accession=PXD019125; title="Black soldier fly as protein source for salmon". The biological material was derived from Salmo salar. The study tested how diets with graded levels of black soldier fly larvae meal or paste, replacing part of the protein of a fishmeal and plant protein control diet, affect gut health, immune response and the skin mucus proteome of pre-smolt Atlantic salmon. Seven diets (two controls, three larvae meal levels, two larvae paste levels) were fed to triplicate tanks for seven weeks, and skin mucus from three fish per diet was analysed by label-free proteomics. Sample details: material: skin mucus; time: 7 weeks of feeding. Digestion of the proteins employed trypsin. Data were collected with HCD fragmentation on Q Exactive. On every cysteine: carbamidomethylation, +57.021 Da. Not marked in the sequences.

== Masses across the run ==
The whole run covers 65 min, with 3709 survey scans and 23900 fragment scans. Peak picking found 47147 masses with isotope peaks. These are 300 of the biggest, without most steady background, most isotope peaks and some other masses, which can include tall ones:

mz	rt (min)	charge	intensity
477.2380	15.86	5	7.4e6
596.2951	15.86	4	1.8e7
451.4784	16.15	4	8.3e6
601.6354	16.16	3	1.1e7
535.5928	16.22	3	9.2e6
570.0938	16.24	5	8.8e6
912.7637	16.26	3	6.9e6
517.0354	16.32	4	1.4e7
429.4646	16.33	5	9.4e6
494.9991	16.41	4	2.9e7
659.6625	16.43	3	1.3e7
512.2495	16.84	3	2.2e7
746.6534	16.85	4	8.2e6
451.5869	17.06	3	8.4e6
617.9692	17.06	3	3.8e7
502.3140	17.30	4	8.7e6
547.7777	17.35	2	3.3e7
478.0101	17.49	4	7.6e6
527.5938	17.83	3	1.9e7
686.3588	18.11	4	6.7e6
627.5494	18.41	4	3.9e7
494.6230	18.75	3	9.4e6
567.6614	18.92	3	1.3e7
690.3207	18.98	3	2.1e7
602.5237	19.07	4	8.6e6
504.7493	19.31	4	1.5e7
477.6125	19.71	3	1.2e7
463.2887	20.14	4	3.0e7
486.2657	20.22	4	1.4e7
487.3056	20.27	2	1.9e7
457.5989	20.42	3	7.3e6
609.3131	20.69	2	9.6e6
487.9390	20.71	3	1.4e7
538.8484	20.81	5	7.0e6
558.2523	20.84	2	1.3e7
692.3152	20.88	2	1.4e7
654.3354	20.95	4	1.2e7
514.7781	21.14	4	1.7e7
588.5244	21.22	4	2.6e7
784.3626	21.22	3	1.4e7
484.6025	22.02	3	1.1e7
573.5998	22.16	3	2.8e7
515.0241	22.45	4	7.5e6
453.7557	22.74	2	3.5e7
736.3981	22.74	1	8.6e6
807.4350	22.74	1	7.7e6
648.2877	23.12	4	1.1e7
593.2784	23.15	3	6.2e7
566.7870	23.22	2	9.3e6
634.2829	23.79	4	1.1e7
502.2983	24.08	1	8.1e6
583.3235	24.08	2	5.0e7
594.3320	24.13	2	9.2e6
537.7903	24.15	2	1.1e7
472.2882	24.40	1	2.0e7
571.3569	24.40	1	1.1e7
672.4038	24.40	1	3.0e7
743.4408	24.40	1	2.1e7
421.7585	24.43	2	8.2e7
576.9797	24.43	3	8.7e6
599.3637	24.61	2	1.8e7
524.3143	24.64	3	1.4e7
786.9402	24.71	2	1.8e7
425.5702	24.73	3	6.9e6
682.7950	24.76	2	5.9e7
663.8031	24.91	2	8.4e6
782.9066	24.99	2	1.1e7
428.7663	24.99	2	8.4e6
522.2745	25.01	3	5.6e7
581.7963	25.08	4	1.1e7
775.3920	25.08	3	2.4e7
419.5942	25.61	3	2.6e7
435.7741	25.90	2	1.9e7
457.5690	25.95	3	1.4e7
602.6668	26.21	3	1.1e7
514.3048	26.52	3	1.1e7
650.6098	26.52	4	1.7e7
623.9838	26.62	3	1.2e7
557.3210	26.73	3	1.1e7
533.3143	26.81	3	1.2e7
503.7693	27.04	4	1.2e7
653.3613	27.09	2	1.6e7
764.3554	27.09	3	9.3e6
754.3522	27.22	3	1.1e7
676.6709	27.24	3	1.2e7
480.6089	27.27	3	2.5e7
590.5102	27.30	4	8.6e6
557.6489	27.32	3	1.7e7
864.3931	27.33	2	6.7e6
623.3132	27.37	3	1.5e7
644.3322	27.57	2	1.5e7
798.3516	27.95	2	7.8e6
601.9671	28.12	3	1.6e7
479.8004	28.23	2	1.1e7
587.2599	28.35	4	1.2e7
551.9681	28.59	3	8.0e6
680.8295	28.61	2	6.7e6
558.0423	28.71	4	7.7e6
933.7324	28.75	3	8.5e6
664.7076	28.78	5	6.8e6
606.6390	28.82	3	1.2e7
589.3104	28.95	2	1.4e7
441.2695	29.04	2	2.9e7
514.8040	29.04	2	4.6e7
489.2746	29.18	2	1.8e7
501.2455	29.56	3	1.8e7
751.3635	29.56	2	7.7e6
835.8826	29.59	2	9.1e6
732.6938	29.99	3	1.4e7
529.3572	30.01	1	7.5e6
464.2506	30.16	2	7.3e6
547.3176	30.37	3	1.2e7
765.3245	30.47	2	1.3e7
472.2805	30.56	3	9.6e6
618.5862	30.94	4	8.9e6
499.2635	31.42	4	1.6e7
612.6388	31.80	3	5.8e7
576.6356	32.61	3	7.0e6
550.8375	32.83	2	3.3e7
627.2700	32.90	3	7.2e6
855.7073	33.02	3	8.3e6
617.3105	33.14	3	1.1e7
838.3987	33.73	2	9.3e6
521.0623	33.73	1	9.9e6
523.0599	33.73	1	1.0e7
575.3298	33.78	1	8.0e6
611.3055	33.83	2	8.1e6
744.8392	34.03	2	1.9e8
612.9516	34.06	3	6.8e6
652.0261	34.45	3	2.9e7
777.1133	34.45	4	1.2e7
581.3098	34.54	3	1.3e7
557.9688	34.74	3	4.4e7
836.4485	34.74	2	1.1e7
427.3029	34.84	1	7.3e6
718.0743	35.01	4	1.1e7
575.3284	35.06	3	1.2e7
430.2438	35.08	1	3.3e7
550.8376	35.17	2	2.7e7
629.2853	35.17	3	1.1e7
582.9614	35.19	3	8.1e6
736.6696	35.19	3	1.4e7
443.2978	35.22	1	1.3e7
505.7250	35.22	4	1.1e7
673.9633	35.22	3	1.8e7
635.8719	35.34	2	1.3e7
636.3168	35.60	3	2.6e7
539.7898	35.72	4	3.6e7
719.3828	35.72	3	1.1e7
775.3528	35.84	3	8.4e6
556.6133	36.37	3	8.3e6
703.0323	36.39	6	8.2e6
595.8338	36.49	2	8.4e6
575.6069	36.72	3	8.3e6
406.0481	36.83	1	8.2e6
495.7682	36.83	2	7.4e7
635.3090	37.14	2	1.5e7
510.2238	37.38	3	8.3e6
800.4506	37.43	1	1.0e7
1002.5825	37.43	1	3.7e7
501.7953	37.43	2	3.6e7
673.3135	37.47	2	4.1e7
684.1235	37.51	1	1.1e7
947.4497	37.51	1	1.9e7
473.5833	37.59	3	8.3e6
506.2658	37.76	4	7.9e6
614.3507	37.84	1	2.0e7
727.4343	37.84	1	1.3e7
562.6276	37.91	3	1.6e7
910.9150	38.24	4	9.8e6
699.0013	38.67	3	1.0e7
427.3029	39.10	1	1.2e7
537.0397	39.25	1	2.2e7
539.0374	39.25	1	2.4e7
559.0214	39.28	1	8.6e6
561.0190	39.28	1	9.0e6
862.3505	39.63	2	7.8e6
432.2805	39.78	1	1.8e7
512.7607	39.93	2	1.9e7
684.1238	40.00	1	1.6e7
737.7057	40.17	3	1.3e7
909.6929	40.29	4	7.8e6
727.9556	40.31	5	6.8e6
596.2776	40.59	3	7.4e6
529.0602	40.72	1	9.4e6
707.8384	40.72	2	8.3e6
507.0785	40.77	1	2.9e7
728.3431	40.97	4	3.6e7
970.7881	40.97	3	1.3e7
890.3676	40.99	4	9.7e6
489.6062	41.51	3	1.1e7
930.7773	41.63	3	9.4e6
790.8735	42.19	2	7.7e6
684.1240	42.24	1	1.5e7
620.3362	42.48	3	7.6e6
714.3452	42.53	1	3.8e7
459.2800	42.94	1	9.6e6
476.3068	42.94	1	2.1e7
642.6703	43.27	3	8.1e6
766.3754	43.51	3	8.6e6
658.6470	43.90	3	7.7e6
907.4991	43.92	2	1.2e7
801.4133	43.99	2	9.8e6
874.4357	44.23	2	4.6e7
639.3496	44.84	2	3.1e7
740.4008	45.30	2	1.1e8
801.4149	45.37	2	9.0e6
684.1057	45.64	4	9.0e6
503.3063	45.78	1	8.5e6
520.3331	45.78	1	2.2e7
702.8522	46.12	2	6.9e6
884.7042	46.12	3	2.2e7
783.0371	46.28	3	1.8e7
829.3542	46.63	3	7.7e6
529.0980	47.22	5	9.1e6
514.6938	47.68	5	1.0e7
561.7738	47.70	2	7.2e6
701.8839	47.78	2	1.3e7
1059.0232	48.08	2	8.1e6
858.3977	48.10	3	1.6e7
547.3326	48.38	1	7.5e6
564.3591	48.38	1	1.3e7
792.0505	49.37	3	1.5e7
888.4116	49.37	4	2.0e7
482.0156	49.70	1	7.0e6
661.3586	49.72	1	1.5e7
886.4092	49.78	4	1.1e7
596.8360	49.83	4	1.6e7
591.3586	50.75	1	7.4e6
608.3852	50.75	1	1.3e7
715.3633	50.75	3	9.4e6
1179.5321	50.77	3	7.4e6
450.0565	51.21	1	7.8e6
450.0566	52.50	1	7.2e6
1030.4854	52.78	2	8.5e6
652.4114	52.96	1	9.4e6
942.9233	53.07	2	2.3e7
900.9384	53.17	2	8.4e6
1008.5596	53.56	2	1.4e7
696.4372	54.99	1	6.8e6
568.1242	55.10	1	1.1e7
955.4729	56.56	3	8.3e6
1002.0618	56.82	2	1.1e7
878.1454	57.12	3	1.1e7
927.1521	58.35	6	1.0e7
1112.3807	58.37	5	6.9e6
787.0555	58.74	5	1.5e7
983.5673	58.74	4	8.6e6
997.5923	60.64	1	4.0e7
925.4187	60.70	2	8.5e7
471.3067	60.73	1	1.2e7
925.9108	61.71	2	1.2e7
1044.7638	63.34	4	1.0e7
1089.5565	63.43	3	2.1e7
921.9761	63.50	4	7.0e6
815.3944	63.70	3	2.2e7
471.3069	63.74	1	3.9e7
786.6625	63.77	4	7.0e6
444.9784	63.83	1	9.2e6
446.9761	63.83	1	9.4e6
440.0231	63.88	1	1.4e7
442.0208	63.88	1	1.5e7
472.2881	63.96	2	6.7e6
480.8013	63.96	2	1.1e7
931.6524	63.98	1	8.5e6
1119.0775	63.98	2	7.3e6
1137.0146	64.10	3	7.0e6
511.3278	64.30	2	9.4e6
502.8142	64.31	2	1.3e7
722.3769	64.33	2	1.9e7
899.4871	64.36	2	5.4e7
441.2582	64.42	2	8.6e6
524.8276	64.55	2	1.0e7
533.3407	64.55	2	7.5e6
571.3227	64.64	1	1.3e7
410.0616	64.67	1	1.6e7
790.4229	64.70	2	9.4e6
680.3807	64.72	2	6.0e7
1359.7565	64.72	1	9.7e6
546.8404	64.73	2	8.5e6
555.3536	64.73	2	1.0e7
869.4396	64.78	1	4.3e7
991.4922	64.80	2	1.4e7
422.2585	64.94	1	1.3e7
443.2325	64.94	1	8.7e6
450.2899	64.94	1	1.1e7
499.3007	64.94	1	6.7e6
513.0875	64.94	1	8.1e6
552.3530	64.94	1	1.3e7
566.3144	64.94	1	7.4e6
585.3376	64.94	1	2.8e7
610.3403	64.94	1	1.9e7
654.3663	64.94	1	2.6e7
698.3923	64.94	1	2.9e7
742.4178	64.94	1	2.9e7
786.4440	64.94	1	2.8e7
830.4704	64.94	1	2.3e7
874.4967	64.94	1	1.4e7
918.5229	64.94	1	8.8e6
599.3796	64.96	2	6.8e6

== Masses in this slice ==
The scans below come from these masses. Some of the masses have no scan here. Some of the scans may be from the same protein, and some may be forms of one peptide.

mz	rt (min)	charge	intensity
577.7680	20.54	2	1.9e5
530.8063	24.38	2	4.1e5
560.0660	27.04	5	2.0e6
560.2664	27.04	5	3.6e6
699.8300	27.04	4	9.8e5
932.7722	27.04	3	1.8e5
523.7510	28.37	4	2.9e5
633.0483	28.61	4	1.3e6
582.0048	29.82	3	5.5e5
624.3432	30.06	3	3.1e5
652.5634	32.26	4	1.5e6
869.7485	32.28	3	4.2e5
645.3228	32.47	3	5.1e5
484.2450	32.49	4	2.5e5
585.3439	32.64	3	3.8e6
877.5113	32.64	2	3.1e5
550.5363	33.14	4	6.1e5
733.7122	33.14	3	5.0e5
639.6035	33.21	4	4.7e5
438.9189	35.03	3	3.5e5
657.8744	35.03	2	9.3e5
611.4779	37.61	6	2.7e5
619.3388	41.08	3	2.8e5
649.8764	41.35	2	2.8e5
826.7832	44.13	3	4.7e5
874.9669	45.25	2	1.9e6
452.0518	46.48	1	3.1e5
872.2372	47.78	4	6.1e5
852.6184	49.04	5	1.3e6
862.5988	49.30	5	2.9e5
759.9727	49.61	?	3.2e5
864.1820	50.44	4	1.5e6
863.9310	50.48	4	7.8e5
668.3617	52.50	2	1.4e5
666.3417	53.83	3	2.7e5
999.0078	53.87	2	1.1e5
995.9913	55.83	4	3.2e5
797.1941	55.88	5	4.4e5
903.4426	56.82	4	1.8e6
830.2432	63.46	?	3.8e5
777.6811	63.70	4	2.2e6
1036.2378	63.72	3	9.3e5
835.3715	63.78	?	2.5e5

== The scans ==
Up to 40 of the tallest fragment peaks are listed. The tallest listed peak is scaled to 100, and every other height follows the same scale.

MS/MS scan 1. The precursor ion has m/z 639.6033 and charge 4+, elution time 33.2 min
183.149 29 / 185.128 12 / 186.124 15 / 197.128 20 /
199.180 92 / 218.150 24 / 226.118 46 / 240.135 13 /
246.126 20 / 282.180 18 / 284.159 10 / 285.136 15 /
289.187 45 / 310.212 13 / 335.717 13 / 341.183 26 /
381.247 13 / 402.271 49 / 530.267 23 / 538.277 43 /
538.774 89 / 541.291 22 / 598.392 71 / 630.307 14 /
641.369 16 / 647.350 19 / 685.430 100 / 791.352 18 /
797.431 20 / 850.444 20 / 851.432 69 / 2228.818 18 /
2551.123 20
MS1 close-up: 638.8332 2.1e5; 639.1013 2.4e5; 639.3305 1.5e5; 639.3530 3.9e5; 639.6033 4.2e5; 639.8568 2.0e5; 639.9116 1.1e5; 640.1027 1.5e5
Candidate peptides:
1. LIKGFHAAGKPLAMCCISPVLAAK via the M+2 peak (prob. 0.60)
Fragment annotation: a2 199.180, y2 218.150, int PLA 282.180, int SPV 284.159, y3 289.187, int PVL 310.212, int PVLA 381.247, y4 402.271, y6 598.392, y7 685.430

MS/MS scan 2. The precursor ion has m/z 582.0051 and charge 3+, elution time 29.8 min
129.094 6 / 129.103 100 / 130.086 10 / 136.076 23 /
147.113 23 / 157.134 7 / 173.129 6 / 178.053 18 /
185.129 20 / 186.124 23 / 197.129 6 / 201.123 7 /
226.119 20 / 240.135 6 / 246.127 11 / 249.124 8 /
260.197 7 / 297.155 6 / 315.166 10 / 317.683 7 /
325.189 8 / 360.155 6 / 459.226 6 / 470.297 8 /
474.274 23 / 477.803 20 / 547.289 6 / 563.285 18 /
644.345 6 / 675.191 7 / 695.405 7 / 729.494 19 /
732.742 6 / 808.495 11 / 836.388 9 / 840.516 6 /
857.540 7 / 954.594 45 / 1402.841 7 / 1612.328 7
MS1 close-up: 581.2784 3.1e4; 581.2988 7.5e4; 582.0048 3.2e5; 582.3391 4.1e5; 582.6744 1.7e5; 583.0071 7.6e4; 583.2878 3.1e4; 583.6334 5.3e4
Candidate peptides:
1. GKEFTVQPQVEKLIK (prob. 0.99)
Fragment annotation: y1-H2O 129.103, y1-NH3 130.086, y1 147.113, b2 186.124, y2 260.197, b3-H2O 297.155, b3 315.166, int VQP 325.189, int VEKL 470.297, y8++ 477.803, b5 563.285, b6-H2O 644.345, int PQVEKL 695.405, y6 729.494, y7-NH3 840.516, y7 857.540, y8 954.594

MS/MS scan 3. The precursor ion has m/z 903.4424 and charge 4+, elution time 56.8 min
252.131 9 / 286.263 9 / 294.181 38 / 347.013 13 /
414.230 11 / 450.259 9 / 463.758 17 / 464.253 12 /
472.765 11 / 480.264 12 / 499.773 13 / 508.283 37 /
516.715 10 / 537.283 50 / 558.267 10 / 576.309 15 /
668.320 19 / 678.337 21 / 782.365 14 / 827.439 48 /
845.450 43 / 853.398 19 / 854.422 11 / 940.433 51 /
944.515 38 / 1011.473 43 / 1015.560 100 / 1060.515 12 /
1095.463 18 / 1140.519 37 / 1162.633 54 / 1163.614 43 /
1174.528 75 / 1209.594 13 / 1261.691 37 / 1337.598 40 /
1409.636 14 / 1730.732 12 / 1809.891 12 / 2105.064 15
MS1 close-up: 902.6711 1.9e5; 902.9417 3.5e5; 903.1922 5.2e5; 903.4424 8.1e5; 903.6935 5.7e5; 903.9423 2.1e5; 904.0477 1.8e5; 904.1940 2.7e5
Candidate peptides:
1. KIGYNPATVAFVPISGWHGDNMLEASANMGWFK via the M+2 peak (prob. 0.90)
Fragment annotation: y2 294.181, b8-H2O++ 414.230, b9-H2O++ 463.758, b9-NH3++ 464.253, b9++ 472.765, y3 480.264, b10-NH3++ 499.773, b10++ 508.283, y4 537.283, b5 576.309, y5 668.320, int PISGWH 678.337, y6 782.365, b8-H2O 827.439, b8 845.450, y7 853.398, y8 940.433, b9 944.515, y9 1011.473, b10 1015.560, y10 1140.519, b11 1162.633, y21++ 1174.528, b12 1261.691

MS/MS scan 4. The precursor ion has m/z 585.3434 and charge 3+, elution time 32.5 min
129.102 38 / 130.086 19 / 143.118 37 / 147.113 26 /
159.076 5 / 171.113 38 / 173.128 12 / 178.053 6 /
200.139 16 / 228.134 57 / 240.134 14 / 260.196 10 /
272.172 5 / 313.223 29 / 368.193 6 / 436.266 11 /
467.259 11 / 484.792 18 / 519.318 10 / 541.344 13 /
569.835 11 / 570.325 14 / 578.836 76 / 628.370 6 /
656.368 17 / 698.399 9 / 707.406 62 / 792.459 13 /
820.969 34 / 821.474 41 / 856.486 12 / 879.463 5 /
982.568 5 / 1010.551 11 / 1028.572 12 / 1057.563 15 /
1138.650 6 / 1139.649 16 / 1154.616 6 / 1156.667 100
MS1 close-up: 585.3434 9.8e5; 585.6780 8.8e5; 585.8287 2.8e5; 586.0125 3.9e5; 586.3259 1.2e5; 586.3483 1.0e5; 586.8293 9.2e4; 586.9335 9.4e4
Candidate peptides:
1. IGGIGTVPVGRVETGTLK (prob. 0.99)
Fragment annotation: y1-H2O 129.102, y1-NH3 130.086, a2 143.118, y1 147.113, int GT 159.076, b2 171.113, a3 200.139, b3 228.134, y2 260.196, y5 519.318, y11-H2O++ 569.835, y11-NH3++ 570.325, y11++ 578.836, y12++ 628.370, y14-H2O++ 698.399, y14++ 707.406, y16++ 792.459, y17++ 820.969, y17++ isotope 821.474, y11-H2O 1138.650, y11-NH3 1139.649, y11 1156.667

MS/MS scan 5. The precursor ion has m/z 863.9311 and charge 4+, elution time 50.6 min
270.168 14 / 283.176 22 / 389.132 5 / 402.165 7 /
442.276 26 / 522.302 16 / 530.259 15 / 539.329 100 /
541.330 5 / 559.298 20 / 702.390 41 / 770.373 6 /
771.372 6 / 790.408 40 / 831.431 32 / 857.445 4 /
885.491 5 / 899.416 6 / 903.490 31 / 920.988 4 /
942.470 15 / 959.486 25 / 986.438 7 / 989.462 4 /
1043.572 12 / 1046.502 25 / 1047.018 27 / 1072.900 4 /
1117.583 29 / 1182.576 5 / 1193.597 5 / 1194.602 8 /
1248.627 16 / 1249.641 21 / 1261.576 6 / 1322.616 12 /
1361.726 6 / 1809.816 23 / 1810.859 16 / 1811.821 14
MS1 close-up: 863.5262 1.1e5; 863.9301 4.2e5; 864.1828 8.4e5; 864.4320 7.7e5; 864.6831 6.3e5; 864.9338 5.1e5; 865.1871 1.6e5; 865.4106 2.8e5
Candidate peptides:
1. FLKSGDAAIVDMIPGKPMCVESFQEYPPLGR (prob. 0.90)
Fragment annotation: y5++ 270.168, int PGK 283.176, int PMC 389.132, y4 442.276, y5-NH3 522.302, y5 539.329, b11++ 559.298, y6 702.390, b8 790.408, y7 831.431, b9-H2O 885.491, b9 903.490, y8-NH3 942.470, y8 959.486, y17-NH3++ 989.462, y18++ 1046.502, b11 1117.583, y10 1193.597, b12 1248.627, b12 isotope 1249.641, b13 1361.726, y15 1809.816

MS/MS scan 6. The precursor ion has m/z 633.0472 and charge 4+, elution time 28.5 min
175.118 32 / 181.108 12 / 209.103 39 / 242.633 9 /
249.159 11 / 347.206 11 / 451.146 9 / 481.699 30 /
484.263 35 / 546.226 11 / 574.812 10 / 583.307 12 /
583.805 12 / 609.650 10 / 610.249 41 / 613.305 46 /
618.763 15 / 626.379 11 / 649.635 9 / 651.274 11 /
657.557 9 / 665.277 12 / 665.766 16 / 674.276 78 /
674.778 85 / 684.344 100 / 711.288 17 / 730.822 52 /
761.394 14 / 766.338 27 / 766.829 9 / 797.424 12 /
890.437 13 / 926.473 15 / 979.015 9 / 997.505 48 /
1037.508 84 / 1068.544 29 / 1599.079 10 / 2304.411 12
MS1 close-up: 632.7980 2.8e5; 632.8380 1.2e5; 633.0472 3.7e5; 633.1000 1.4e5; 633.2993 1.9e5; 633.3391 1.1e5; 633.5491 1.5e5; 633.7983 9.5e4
Candidate peptides:
1. HAQDQMHNQEQLAAELAEHTAR via the M+1 peak (prob. 0.99)
Fragment annotation: y1 175.118, a2 181.108, b2 209.103, y4++ 242.633, y3 347.206, b8++ 481.699, y4 484.263, b10++ 610.249, y5 613.305, b11-H2O++ 665.277, b11-NH3++ 665.766, b11++ 674.276, b11++ isotope 674.778, y6 684.344, b6 711.288, b12++ 730.822, b13++ 766.338, y7 797.424, y8 926.473, y9 997.505, y10 1068.544

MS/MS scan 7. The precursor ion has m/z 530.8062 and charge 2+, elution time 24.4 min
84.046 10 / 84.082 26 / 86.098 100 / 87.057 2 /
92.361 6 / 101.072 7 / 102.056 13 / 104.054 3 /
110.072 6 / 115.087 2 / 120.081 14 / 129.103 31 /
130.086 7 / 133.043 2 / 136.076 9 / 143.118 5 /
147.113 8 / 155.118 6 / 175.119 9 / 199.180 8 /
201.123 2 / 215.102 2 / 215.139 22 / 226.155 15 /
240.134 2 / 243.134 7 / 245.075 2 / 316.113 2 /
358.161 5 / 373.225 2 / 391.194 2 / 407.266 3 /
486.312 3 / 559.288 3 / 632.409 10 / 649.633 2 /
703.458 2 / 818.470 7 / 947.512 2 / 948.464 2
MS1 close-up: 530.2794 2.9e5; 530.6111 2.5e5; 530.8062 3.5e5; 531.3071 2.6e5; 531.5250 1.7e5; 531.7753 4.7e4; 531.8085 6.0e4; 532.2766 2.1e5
Candidate peptides:
1. LEDAPKFLK (prob. 0.99)
Fragment annotation: imm K-NH3 84.082, imm L/I 86.098, imm E 102.056, imm F 120.081, y1-H2O 129.103, y1-NH3 130.086, y1 147.113, a2 215.139, int PK 226.155, b2 243.134, int ED 245.075, int EDA 316.113, b3 358.161, int PKF 373.225, y3 407.266, y5 632.409, y6 703.458, y7 818.470, y8 947.512

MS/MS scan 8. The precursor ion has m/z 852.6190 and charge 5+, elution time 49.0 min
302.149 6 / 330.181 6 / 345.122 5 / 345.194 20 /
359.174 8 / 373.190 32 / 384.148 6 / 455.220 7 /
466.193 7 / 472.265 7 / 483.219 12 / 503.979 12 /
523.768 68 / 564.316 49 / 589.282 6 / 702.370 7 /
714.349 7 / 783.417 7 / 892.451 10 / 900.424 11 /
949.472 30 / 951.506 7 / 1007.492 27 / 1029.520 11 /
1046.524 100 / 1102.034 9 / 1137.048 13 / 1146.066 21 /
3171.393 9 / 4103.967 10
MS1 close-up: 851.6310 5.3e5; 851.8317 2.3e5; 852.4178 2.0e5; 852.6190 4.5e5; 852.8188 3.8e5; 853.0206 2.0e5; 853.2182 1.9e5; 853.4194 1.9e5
Candidate peptides:
1. AGMIVTFAPANVTTEVKSVEMHHETLESAMPGDNVGFNVK via the M+1 peak (prob. 0.60)
Fragment annotation: a4 345.194, b4 373.190, int PGDN 384.148, b5 472.265, int PGDNV 483.219, y10++ 523.768, y5 564.316, y11++ 589.282, b7-H2O 702.370, y8 892.451, y9 949.472, y10 1046.524

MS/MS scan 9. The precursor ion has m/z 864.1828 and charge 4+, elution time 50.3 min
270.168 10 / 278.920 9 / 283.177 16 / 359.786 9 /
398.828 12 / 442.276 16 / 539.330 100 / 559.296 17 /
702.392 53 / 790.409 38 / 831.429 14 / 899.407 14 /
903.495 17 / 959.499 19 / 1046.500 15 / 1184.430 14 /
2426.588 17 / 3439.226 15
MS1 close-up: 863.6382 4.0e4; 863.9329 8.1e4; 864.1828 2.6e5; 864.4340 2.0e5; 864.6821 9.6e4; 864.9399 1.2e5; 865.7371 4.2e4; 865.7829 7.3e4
Candidate peptides:
1. FLKSGDAAIVDMIPGKPMCVESFQEYPPLGR via the M+1 peak (prob. 0.90)
Fragment annotation: y5++ 270.168, int PGK 283.177, y4 442.276, y5 539.330, b11++ 559.296, y6 702.392, b8 790.409, y7 831.429, b9 903.495, y8 959.499, y18++ 1046.500

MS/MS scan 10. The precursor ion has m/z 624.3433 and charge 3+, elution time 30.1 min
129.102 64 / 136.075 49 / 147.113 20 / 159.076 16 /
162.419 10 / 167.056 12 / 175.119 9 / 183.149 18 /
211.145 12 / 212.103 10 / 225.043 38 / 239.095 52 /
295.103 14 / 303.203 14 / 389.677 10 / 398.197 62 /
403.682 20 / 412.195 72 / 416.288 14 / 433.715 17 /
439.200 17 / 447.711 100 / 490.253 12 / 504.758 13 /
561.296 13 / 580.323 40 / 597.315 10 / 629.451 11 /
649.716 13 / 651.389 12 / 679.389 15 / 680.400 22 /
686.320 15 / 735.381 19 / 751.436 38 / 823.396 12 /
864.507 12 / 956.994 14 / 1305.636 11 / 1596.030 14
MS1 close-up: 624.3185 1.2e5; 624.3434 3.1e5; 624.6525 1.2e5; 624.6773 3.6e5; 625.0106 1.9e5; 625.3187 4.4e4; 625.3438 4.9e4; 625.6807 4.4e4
Candidate peptides:
1. NGQTREHALLAYTLGVK (prob. 0.99)
Fragment annotation: y1-H2O 129.102, imm Y 136.075, y1 147.113, y3 303.203, b7-NH3++ 403.682, b7++ 412.195, y4 416.288, b8-NH3++ 439.200, b8++ 447.711, y6 680.400, b6 686.320, y7 751.436

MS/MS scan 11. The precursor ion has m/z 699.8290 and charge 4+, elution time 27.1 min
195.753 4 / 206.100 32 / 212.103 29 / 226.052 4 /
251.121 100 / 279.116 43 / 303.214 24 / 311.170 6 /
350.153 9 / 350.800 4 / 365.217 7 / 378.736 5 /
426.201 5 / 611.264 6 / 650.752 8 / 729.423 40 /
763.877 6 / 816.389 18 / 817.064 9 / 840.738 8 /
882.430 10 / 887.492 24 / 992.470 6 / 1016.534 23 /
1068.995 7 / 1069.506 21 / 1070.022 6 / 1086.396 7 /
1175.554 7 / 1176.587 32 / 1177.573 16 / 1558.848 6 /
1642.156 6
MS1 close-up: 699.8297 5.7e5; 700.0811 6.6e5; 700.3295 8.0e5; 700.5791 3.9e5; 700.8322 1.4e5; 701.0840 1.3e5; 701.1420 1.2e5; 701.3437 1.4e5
Candidate peptides:
1. MFAPNVDQMHVVNHCEGTPTVEKR (prob. 0.90)
Fragment annotation: int PN 212.103, a2 251.121, b2 279.116, y2 303.214, int PNV 311.170, b3 350.153, y6++ 365.217, int PNVD 426.201, y6 729.423, y13++ 763.877, y21+++ 816.389, y8 887.492, y9 1016.534, y18++ 1068.995, y20++ 1175.554

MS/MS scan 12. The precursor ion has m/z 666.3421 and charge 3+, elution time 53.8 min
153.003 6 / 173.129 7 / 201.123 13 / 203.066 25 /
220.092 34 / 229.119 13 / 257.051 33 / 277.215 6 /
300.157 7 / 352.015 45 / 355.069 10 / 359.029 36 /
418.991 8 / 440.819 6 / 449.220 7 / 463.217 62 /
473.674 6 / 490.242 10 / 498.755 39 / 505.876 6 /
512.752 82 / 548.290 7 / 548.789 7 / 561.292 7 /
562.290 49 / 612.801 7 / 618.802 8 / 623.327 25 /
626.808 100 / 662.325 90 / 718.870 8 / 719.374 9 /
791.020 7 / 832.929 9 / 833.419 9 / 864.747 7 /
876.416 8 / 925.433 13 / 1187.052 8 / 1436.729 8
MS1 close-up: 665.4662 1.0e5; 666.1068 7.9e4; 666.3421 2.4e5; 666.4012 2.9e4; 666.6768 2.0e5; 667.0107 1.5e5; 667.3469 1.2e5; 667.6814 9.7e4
Candidate peptides:
1. SLREHMGNVVEALIDLSN (prob. 0.99)
Fragment annotation: a2 173.129, b2 201.123, y2-NH3 203.066, y2 220.092, int VE 229.119, int VEA 300.157, b8++ 463.217, b9++ 512.752, y5 561.292, b10++ 562.290, b5 623.327, b11++ 626.808, b12++ 662.325, b13++ 718.870, b13++ isotope 719.374, b15++ 832.929, b8 925.433, b13 1436.729

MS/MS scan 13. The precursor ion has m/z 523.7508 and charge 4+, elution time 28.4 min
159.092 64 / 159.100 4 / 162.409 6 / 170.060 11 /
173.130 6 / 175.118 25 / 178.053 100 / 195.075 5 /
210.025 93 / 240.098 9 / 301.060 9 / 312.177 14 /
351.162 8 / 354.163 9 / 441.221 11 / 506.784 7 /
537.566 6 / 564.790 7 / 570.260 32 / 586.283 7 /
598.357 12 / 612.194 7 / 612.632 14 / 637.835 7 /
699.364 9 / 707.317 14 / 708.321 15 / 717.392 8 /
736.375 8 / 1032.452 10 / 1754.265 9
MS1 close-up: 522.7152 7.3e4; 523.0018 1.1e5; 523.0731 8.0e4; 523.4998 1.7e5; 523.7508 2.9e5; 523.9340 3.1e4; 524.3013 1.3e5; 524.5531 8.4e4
Candidate peptides:
1. EQWEERIQVWHEEHR via the M+1 peak (prob. 0.90)
Fragment annotation: imm W 159.092, y1 175.118, b2-H2O 240.098, y2 312.177, y5++ 354.163, y3 441.221, y4 570.260, y5 707.317, y5 isotope 708.321

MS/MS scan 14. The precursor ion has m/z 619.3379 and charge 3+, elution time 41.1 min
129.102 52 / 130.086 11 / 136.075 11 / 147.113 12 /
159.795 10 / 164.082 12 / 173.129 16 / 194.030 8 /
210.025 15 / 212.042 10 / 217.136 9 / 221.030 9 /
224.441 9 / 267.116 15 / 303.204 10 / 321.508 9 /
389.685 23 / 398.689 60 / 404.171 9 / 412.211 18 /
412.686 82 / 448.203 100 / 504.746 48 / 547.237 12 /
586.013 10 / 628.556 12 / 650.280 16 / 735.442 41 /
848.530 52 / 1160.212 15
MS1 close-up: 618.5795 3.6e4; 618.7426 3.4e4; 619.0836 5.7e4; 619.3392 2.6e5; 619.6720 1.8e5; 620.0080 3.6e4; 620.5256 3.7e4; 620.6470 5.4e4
Candidate peptides:
1. N(+0.98)GQTREHALLAFTLGVK (prob. 0.75)
2. NGQ(+0.98)TREHALLAFTLGVK (prob. 0.05)
Localization is not certain.
Fragment annotation, assuming the first: y1-H2O 129.102, y1-NH3 130.086, y1 147.113, y3 303.204, b7-NH3++ 404.171, b7++ 412.686, b8++ 448.203, b9++ 504.746, y7 735.442, y8 848.530

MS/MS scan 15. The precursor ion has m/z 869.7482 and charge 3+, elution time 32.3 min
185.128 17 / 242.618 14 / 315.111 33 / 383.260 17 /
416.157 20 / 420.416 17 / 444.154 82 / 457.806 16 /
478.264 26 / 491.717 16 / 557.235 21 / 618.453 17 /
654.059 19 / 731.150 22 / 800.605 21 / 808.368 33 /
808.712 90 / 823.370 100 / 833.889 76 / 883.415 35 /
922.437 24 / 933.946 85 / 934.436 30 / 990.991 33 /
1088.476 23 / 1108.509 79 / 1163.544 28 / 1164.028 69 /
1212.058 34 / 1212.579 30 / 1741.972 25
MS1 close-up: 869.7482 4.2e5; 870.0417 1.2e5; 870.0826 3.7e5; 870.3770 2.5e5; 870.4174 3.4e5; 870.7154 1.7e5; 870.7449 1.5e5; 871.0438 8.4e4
Candidate peptides:
1. ALPGCEITVGQDKECERWPYAK (prob. 0.90)
Fragment annotation: b2 185.128, int PGC 315.111, int PGCE 444.154, y4 478.264, int PGCEI 557.235, y13++ 833.889, y14++ 883.415, y15++ 933.946, y19++ 1163.544, y20++ 1212.058

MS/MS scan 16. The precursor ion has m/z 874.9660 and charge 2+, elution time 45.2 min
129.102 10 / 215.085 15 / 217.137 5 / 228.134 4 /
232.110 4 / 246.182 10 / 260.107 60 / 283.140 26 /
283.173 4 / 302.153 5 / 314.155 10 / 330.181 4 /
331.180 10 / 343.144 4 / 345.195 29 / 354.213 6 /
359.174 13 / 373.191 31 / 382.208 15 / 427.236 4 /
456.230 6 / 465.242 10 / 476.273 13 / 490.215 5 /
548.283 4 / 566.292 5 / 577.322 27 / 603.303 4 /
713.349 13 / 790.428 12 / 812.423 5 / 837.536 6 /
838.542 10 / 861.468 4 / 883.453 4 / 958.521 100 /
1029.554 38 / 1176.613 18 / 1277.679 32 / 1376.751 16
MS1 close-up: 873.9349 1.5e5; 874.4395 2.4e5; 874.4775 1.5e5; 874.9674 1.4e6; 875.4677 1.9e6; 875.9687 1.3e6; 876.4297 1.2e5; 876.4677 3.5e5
Candidate peptides:
1. AGMIVTFAPANVTTEVK (prob. 0.99)
Fragment annotation: y1-H2O 129.102, a3 232.110, y2 246.182, b3 260.107, int PAN 283.140, int GMI 302.153, a4 345.195, b4 373.191, int PANV 382.208, y4 476.273, y5 577.322, y7 790.428, y8 861.468, y9 958.521, y10 1029.554, y11 1176.613, y12 1277.679, y13 1376.751

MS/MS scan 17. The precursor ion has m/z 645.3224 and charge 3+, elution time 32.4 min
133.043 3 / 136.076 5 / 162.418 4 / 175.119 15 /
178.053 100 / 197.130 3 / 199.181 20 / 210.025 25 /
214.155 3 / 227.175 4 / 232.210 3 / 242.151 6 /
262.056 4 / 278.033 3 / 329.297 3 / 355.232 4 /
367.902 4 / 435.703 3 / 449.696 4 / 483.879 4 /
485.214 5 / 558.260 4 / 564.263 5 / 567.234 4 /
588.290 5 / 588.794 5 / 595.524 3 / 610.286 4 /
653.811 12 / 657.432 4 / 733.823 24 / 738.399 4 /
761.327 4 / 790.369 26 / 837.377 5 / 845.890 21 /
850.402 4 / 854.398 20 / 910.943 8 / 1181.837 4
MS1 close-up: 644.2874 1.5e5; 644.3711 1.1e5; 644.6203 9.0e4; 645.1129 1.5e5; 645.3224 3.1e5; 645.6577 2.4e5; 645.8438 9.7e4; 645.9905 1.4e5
Candidate peptides:
1. ILQLCMGNHELYMRR (prob. 0.99)
Fragment annotation: imm C(cam) 133.043, imm Y 136.076, y1 175.119, a2 199.181, int LQ-CO 214.155, b2 227.175, int LQ 242.151, b3 355.232, y9++ 588.290, y9++ isotope 588.794, y10++ 653.811, y11++ 733.823, y12++ 790.369, y13-NH3++ 845.890, y13++ 854.398, y14++ 910.943

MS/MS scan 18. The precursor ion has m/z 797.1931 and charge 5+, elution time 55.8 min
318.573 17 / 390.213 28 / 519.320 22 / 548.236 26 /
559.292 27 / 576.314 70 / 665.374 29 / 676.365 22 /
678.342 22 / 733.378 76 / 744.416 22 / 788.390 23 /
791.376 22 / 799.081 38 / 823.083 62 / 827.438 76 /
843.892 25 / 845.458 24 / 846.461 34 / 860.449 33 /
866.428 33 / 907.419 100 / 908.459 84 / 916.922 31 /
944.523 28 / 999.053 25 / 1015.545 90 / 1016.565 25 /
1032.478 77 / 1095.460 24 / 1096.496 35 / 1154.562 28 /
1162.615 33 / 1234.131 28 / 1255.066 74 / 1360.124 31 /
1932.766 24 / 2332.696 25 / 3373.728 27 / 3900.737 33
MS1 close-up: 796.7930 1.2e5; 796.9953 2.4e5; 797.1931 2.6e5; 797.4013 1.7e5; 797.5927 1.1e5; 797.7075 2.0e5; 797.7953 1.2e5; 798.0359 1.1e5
Candidate peptides:
1. KIGYNPATVAFVPISGWHGDNMLEASANMGWFKGWK via the M+2 peak (prob. 0.90)
Fragment annotation: y3 390.213, b5-NH3 559.292, b5 576.314, y5 665.374, b7 744.416, b8-H2O 827.438, b8 845.458, b8 isotope 846.461, b9 944.523, b10 1015.545, b11 1162.615, y22++ 1255.066, y24++ 1360.124

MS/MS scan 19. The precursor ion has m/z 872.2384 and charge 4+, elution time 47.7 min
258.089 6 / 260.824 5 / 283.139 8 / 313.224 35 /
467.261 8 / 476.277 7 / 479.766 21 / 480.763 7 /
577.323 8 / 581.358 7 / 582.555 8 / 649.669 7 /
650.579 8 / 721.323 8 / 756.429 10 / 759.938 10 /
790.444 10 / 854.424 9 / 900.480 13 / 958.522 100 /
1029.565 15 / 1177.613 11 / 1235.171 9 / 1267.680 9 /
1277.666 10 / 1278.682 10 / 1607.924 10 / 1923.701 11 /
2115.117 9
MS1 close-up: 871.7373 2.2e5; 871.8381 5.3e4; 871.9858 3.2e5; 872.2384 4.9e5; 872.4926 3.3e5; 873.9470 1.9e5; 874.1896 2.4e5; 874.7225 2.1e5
Candidate peptides:
1. IGGIGTVPVGRVETGTLKAGMIVTFAPANVTTEVK via the M+2 peak (prob. 0.60)
Fragment annotation: int LKA 313.224, y4 476.277, y9++ 479.766, y5 577.323, y7 790.444, y9 958.522, y10 1029.565, y12 1277.666, b17 1607.924

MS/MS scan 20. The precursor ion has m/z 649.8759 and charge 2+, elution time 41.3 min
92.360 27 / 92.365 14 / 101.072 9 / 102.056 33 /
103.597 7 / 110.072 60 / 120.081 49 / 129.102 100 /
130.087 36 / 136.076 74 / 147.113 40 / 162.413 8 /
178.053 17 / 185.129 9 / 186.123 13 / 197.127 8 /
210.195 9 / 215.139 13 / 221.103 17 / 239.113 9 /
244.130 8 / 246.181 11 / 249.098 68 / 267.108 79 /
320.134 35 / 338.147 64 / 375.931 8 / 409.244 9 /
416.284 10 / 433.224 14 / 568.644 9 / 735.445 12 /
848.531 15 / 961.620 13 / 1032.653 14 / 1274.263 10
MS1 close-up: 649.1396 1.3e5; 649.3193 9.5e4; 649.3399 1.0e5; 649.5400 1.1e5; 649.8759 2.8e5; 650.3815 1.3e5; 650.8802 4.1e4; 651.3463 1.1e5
Candidate peptides:
1. EHALLAFTLGVK (prob. 0.99)
Fragment annotation: a1 102.056, imm H 110.072, imm F 120.081, y1-H2O 129.102, y1-NH3 130.087, y1 147.113, int AL 185.129, int TL-H2O 197.127, int TL 215.139, a2 239.113, y2 246.181, b2-H2O 249.098, b2 267.108, b3-H2O 320.134, b3 338.147, y4 416.284, b4-H2O 433.224, y7 735.445, y8 848.531, y9 961.620, y10 1032.653

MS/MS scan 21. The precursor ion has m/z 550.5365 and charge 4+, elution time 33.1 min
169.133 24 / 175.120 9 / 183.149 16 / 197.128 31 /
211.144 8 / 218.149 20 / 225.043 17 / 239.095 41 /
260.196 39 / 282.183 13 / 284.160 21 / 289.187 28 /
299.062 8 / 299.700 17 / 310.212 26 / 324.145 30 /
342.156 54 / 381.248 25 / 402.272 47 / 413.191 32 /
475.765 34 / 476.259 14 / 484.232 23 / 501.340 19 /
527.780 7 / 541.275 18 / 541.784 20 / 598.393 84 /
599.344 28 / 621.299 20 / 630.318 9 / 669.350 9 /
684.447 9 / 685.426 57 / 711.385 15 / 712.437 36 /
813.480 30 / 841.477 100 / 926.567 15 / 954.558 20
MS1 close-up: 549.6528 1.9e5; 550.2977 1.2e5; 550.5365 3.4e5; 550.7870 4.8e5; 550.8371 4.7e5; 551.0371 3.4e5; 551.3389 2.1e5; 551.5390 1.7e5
Candidate peptides:
1. GFHAAGKPLAMCCISPVLAAK (prob. 0.99)
Fragment annotation: int PV-CO 169.133, int PL-CO 183.149, int PV 197.128, int PL 211.144, y2 218.149, int PLA 282.183, int SPV 284.160, y3 289.187, y6++ 299.700, int PVL 310.212, b3-H2O 324.145, b3 342.156, int PVLA 381.248, y4 402.272, b4 413.191, b10++ 475.765, b5 484.232, y5 501.340, y6 598.393, b12++ 621.299, b7 669.350, y7 685.426

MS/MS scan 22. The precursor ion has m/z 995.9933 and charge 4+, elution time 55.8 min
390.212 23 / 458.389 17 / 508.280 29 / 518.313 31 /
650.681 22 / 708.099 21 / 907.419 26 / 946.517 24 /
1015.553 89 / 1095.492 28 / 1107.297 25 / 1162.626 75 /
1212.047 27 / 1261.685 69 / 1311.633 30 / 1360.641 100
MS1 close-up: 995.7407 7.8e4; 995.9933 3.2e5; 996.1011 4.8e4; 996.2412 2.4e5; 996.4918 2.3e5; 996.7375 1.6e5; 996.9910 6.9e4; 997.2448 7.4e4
Candidate peptides:
1. KIGYNPATVAFVPISGWHGDNMLEASANMGWFKGWK via the M+1 peak (prob. 0.50)
2. KIGYNPATVAFVPISGWHGDN(+0.98)MLEASANMGWFKGWK (prob. 0.05)
The extra dalton could be deamidation or an isotope peak.
Fragment annotation, assuming the first: y3 390.212, b10++ 508.280, y4 518.313, b10 1015.553, b11 1162.626, b12 1261.685, y11 1311.633

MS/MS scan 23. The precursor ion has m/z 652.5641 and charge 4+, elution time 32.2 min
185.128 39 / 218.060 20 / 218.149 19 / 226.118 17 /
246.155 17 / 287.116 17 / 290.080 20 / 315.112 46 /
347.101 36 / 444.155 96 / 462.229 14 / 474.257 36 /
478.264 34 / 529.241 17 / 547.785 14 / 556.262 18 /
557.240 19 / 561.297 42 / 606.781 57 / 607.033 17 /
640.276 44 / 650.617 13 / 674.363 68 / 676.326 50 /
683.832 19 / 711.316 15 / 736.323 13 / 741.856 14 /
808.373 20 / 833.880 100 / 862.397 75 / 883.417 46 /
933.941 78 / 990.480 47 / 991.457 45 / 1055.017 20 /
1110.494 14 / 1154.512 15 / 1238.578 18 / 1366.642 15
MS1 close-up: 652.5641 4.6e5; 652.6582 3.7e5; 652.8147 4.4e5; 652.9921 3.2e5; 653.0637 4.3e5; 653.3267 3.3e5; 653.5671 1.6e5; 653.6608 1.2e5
The same neutral mass as scan 15, in a different charge state and at about the same time. Shared peaks include that scan's b2, y4, y13++, y14++ and y15++.
Candidate peptides:
1. ALPGCEITVGQDKECERWPYAK (prob. 0.90)
Fragment annotation: b2 185.128, int GC 218.060, y2 218.149, int CE 290.080, int PGC 315.112, int GCE 347.101, int PGCE 444.155, y4 478.264, y13+++ 556.262, int PGCEI 557.240, b13-H2O++ 676.326, y10++ 683.832, y20+++ 808.373, y13++ 833.880, y14++ 883.417, y15++ 933.941, y16++ 990.480, y17++ 1055.017, y19-H2O++ 1154.512, y9 1238.578, y10 1366.642
Likely co-fragmented peptide: ARFLADKYEWDVSEAR, 3+, precursor 652.66. Ions: y2 246.155, y4 462.229, y5 561.297, b6 674.363, y7 862.397

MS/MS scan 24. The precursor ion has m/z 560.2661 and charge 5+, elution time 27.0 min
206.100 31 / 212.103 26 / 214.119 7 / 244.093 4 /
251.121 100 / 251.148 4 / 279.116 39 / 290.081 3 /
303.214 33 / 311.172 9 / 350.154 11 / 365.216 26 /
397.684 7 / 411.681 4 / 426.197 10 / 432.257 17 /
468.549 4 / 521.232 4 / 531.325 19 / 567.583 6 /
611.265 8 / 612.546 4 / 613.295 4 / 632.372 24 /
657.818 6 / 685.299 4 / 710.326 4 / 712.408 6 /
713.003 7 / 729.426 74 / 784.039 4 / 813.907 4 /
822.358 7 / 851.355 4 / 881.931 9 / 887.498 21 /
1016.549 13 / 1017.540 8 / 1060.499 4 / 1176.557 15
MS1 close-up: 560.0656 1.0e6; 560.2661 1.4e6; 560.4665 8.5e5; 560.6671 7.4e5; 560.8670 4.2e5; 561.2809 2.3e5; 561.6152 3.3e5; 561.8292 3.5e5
Candidate peptides:
1. MFAPNVDQMHVVNHCEGTPTVEKR via the M+1 peak (prob. 0.98)
Fragment annotation: int PN 212.103, int NV 214.119, int DQ 244.093, a2 251.121, b2 279.116, int CE 290.081, y2 303.214, int PNV 311.172, b3 350.154, y6++ 365.216, int PNVD 426.197, y3 432.257, y4 531.325, y5 632.372, int PNVDQM 685.299, y18+++ 713.003, y6 729.426, y20+++ 784.039, y15++ 881.931, y8 887.498, y10 1176.557

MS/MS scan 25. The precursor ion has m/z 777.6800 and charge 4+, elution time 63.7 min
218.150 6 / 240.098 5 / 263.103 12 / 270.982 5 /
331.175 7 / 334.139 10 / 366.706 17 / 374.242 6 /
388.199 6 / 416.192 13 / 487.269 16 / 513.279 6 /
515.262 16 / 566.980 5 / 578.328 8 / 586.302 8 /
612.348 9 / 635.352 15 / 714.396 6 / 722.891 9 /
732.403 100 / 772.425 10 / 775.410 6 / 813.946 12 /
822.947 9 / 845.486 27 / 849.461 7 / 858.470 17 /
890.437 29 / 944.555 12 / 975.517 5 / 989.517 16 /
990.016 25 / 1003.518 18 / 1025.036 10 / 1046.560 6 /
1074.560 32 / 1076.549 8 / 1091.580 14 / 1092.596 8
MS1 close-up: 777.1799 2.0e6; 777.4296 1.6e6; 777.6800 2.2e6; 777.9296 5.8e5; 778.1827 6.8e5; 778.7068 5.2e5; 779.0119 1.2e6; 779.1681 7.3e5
Candidate peptides:
1. IARGDVYDLAKLEVTAFDALVIPGGFGVAK via the M+2 peak (prob. 0.99)
Fragment annotation: y2 218.150, int FD 263.103, int AFD 334.139, y8++ 366.706, y4 374.242, int PGGFG 416.192, b5 513.279, int PGGFGV 515.262, y6 578.328, b6 612.348, y7 635.352, b13++ 722.891, y8 732.403, b14++ 772.425, b7 775.410, b15-H2O++ 813.946, b15++ 822.947, y9 845.486, b16-H2O++ 849.461, b16++ 858.470, b8 890.437, y10 944.555, b18++ 989.517, b18++ isotope 990.016, b9 1003.518, b19++ 1025.036, a10 1046.560, b10 1074.560

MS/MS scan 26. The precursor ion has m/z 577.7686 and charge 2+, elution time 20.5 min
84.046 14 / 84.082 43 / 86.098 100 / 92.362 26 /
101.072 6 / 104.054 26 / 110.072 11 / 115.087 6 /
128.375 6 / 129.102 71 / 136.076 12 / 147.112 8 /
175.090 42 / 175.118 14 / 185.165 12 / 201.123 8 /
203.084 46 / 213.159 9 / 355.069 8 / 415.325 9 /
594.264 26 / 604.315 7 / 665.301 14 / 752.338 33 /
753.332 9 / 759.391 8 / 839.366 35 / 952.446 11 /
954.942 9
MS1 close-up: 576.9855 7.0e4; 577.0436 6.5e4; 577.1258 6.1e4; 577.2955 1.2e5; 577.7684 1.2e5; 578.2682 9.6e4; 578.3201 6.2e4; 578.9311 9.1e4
Candidate peptides:
1. MALSSAGGSSMR (prob. 0.99)
Fragment annotation: imm L/I 86.098, imm M 104.054, a2 175.090, y1 175.118, int LS 201.123, b2 203.084, y6 594.264, y7 665.301, y8 752.338, y9 839.366, y10 952.446

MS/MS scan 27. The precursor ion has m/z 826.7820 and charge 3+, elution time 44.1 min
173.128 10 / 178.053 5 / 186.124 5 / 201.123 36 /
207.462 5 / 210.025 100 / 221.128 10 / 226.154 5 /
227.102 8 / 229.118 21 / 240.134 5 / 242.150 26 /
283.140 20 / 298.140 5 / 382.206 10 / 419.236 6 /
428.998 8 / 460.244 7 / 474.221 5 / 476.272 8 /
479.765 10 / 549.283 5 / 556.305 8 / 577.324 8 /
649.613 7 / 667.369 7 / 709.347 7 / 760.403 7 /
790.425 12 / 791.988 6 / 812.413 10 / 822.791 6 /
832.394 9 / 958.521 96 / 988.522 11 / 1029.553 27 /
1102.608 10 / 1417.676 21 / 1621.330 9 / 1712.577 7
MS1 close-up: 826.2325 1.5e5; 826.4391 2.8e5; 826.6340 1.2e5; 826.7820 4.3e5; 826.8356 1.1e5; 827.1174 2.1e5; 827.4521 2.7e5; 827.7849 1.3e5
Candidate peptides:
1. VETGTLKAGMIVTFAPANVTTEVK via the M+1 peak (prob. 0.90)
Fragment annotation: a2 201.123, b2 229.118, int APA 240.134, int PAN 283.140, int PANV 382.206, y4 476.272, y9++ 479.765, y5 577.324, b15++ 760.403, y7 790.425, y9 958.521, b10 988.522, y10 1029.553

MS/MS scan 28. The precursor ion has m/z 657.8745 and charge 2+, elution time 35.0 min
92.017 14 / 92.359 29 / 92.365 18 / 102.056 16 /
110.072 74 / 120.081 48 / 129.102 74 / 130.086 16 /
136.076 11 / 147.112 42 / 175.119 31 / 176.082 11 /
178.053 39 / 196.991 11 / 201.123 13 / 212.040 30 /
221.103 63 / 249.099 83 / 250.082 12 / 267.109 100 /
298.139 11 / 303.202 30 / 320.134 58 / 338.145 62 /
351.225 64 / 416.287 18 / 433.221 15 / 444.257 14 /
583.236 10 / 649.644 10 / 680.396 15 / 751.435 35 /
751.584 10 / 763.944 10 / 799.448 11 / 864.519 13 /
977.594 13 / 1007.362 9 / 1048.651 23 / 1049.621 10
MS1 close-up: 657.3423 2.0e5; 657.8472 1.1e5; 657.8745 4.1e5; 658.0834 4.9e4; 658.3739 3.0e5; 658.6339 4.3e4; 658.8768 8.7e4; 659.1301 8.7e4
Against scan 10, this peptide measures about 556.27 Da lighter. The peaks in common include scan 10's y1, y3, y4, y6 and y7.
Candidate peptides:
1. EHALLAYTLGVK (prob. 0.99)
Fragment annotation: a1 102.056, imm H 110.072, y1-H2O 129.102, y1-NH3 130.086, imm Y 136.076, y1 147.112, b2-H2O 249.099, b2 267.109, y3 303.202, b3-H2O 320.134, b3 338.145, y4 416.287, b4-H2O 433.221, y6 680.396, y7 751.435, y8 864.519, y9 977.594

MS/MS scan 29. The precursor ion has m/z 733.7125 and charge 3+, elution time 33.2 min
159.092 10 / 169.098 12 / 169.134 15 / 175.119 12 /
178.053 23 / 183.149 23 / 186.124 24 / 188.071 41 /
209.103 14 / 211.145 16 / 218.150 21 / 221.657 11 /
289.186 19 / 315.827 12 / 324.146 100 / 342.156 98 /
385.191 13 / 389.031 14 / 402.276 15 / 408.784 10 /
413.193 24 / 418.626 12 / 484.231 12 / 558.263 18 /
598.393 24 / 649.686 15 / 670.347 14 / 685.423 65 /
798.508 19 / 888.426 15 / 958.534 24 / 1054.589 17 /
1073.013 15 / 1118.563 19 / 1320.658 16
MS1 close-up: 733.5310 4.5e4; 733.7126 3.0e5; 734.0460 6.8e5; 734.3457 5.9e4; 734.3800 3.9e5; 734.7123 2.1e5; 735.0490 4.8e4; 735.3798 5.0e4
Same neutral mass as scan 21, in a different charge state and at about the same time. Recurring here: scan 21's b3, b4, b5, y2, y3, y6 and y7.
Candidate peptides:
1. GFHAAGKPLAMCCISPVLAAK (prob. 0.99)
Fragment annotation: int PL-CO 183.149, int GK 186.124, int HA 209.103, int PL 211.145, y2 218.150, y3 289.186, b3-H2O 324.146, b3 342.156, b4 413.193, b5 484.231, y6 598.393, y7 685.423, y8 798.508, y9 958.534, y10 1118.563, y12 1320.658

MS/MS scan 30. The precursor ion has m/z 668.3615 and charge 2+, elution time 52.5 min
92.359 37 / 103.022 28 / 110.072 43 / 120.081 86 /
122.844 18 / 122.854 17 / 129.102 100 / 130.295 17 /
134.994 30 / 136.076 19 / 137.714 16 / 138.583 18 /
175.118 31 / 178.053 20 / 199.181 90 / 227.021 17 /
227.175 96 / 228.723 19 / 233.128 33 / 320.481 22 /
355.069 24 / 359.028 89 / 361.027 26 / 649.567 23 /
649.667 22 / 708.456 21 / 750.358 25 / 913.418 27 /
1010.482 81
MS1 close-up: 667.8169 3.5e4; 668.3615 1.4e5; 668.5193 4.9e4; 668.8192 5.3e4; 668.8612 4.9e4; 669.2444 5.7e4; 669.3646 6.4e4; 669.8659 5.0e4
Candidate peptides:
1. LLVPYMMEAIR (prob. 0.99)
Fragment annotation: imm Y 136.076, y1 175.118, a2 199.181, b2 227.175, y6 750.358, y7 913.418, y8 1010.482

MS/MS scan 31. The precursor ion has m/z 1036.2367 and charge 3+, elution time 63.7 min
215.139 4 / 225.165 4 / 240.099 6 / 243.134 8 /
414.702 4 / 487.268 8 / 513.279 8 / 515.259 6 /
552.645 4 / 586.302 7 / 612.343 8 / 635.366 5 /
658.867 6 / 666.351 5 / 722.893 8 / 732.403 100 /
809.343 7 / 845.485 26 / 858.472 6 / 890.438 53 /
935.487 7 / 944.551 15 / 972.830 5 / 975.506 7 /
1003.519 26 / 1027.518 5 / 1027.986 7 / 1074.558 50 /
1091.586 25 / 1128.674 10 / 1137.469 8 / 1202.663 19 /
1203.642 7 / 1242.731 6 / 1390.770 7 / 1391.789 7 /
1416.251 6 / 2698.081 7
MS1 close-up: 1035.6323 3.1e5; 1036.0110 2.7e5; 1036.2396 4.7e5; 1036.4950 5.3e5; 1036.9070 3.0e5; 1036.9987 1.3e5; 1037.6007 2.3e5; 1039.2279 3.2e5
Candidate peptides:
1. IARGDVYDLAKLEVTAFDALVIPGGFGVAK via the M+1 peak (prob. 0.90)
Fragment annotation: int LE-CO 215.139, int LE 243.134, b5 513.279, int PGGFGV 515.259, b6 612.343, b13++ 722.893, y8 732.403, y9 845.485, b16++ 858.472, b8 890.438, y10 944.551, b9 1003.519, b10 1074.558, y12 1128.674, b11 1202.663, y14 1390.770

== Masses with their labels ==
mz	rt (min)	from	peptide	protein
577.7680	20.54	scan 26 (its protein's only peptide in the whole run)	MALSSAGGSSMR	Keratin, type I cytoskeletal 9 isoform X1 (A0ABM3E4I6) (or a close relative) (rests on one peptide)
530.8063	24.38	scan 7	LEDAPKFLK	EF1A2
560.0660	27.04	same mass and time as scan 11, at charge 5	MFAPNVDQMHVVNHCEGTPTVEKR	Glutamine amidotransferase-like class 1 domain-containing protein 3, mitochondrial (A0A1S3SWU6)
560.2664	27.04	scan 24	MFAPNVDQMHVVNHCEGTPTVEKR via the M+1 peak	Glutamine amidotransferase-like class 1 domain-containing protein 3, mitochondrial (A0A1S3SWU6)
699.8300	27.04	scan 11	MFAPNVDQMHVVNHCEGTPTVEKR	Glutamine amidotransferase-like class 1 domain-containing protein 3, mitochondrial (A0A1S3SWU6)
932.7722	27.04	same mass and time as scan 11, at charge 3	MFAPNVDQMHVVNHCEGTPTVEKR	Glutamine amidotransferase-like class 1 domain-containing protein 3, mitochondrial (A0A1S3SWU6)
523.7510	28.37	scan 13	EQWEERIQVWHEEHR via the M+1 peak	ezrb
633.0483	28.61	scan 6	HAQDQMHNQEQLAAELAEHTAR via the M+1 peak	ezrb
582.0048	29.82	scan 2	GKEFTVQPQVEKLIK	Glutamine amidotransferase-like class 1 domain-containing protein 3, mitochondrial (A0A1S3SWU6)
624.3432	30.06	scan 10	NGQTREHALLAYTLGVK	EF1A2
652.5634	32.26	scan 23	ALPGCEITVGQDKECERWPYAK	Glutamine amidotransferase-like class 1 domain-containing protein 3, mitochondrial (A0A1S3SWU6)
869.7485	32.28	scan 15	ALPGCEITVGQDKECERWPYAK	Glutamine amidotransferase-like class 1 domain-containing protein 3, mitochondrial (A0A1S3SWU6)
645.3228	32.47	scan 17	ILQLCMGNHELYMRR	ezrb
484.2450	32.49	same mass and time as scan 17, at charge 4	ILQLCMGNHELYMRR	ezrb
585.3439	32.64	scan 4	IGGIGTVPVGRVETGTLK	EF1A2
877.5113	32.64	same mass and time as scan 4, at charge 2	IGGIGTVPVGRVETGTLK	EF1A2
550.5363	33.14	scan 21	GFHAAGKPLAMCCISPVLAAK	Glutamine amidotransferase-like class 1 domain-containing protein 3, mitochondrial (A0A1S3SWU6)
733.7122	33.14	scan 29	GFHAAGKPLAMCCISPVLAAK	Glutamine amidotransferase-like class 1 domain-containing protein 3, mitochondrial (A0A1S3SWU6)
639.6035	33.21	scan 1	LIKGFHAAGKPLAMCCISPVLAAK via the M+2 peak (uncertain)	Glutamine amidotransferase-like class 1 domain-containing protein 3, mitochondrial (A0A1S3SWU6), if the peptide is right
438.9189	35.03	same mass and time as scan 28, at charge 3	EHALLAYTLGVK	EF1A2
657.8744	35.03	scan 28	EHALLAYTLGVK	EF1A2
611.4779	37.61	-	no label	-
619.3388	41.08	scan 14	N(+0.98)GQTREHALLAFTLGVK (uncertain)	a variant or close relative of EF1A2, if the peptide is right
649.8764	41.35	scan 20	EHALLAFTLGVK	a variant or close relative of EF1A2
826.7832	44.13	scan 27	VETGTLKAGMIVTFAPANVTTEVK via the M+1 peak	EF1A2
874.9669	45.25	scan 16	AGMIVTFAPANVTTEVK	EF1A2
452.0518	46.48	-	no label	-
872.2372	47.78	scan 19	IGGIGTVPVGRVETGTLKAGMIVTFAPANVTTEVK via the M+2 peak (uncertain)	EF1A2, if the peptide is right
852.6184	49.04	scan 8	AGMIVTFAPANVTTEVKSVEMHHETLESAMPGDNVGFNVK via the M+1 peak (uncertain)	EF1A2, if the peptide is right
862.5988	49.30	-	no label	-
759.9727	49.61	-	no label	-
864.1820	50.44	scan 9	FLKSGDAAIVDMIPGKPMCVESFQEYPPLGR via the M+1 peak	EF1A2
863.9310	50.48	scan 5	FLKSGDAAIVDMIPGKPMCVESFQEYPPLGR	EF1A2
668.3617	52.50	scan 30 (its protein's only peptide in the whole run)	LLVPYMMEAIR	3-hydroxyacyl-CoA dehydrogenase (A0ABM3EN24) (rests on one peptide)
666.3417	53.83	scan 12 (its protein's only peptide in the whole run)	SLREHMGNVVEALIDLSN	hypk (rests on one peptide)
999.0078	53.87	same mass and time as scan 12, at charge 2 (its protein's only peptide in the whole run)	SLREHMGNVVEALIDLSN	hypk (rests on one peptide)
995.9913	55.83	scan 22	KIGYNPATVAFVPISGWHGDNMLEASANMGWFKGWK via the M+1 peak (uncertain)	EF1A2, if the peptide is right
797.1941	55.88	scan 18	KIGYNPATVAFVPISGWHGDNMLEASANMGWFKGWK via the M+2 peak	EF1A2
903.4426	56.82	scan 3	KIGYNPATVAFVPISGWHGDNMLEASANMGWFK via the M+2 peak	EF1A2
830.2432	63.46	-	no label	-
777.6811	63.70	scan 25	IARGDVYDLAKLEVTAFDALVIPGGFGVAK via the M+2 peak	Glutamine amidotransferase-like class 1 domain-containing protein 3, mitochondrial (A0A1S3SWU6)
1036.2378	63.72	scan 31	IARGDVYDLAKLEVTAFDALVIPGGFGVAK via the M+1 peak	Glutamine amidotransferase-like class 1 domain-containing protein 3, mitochondrial (A0A1S3SWU6)
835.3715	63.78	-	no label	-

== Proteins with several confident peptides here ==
- Scans 2, 11, 15, 21, 23, 24, 25, 29 and 31: 5 peptides of Glutamine amidotransferase-like class 1 domain-containing protein 3, mitochondrial (LOC106612300, A0A1S3SWU6). These scans cover residues 39-62, 71-100 and 109-166 of its 224 residues. Scan 1 may belong here too.
- Scans 3, 4, 5, 7, 9, 10, 16, 18, 20, 27 and 28: 10 peptides of Elongation factor 1-alpha (EF1A2, C0HAL2) or of its close relatives. Scans 8, 14, 19 and 22 may belong here too.
- Scans 6, 13 and 17: 3 peptides of Ezrin b (ezrb, A0A1S3M923). These scans cover residues 166-180, 280-294 and 406-427 of its 593 residues.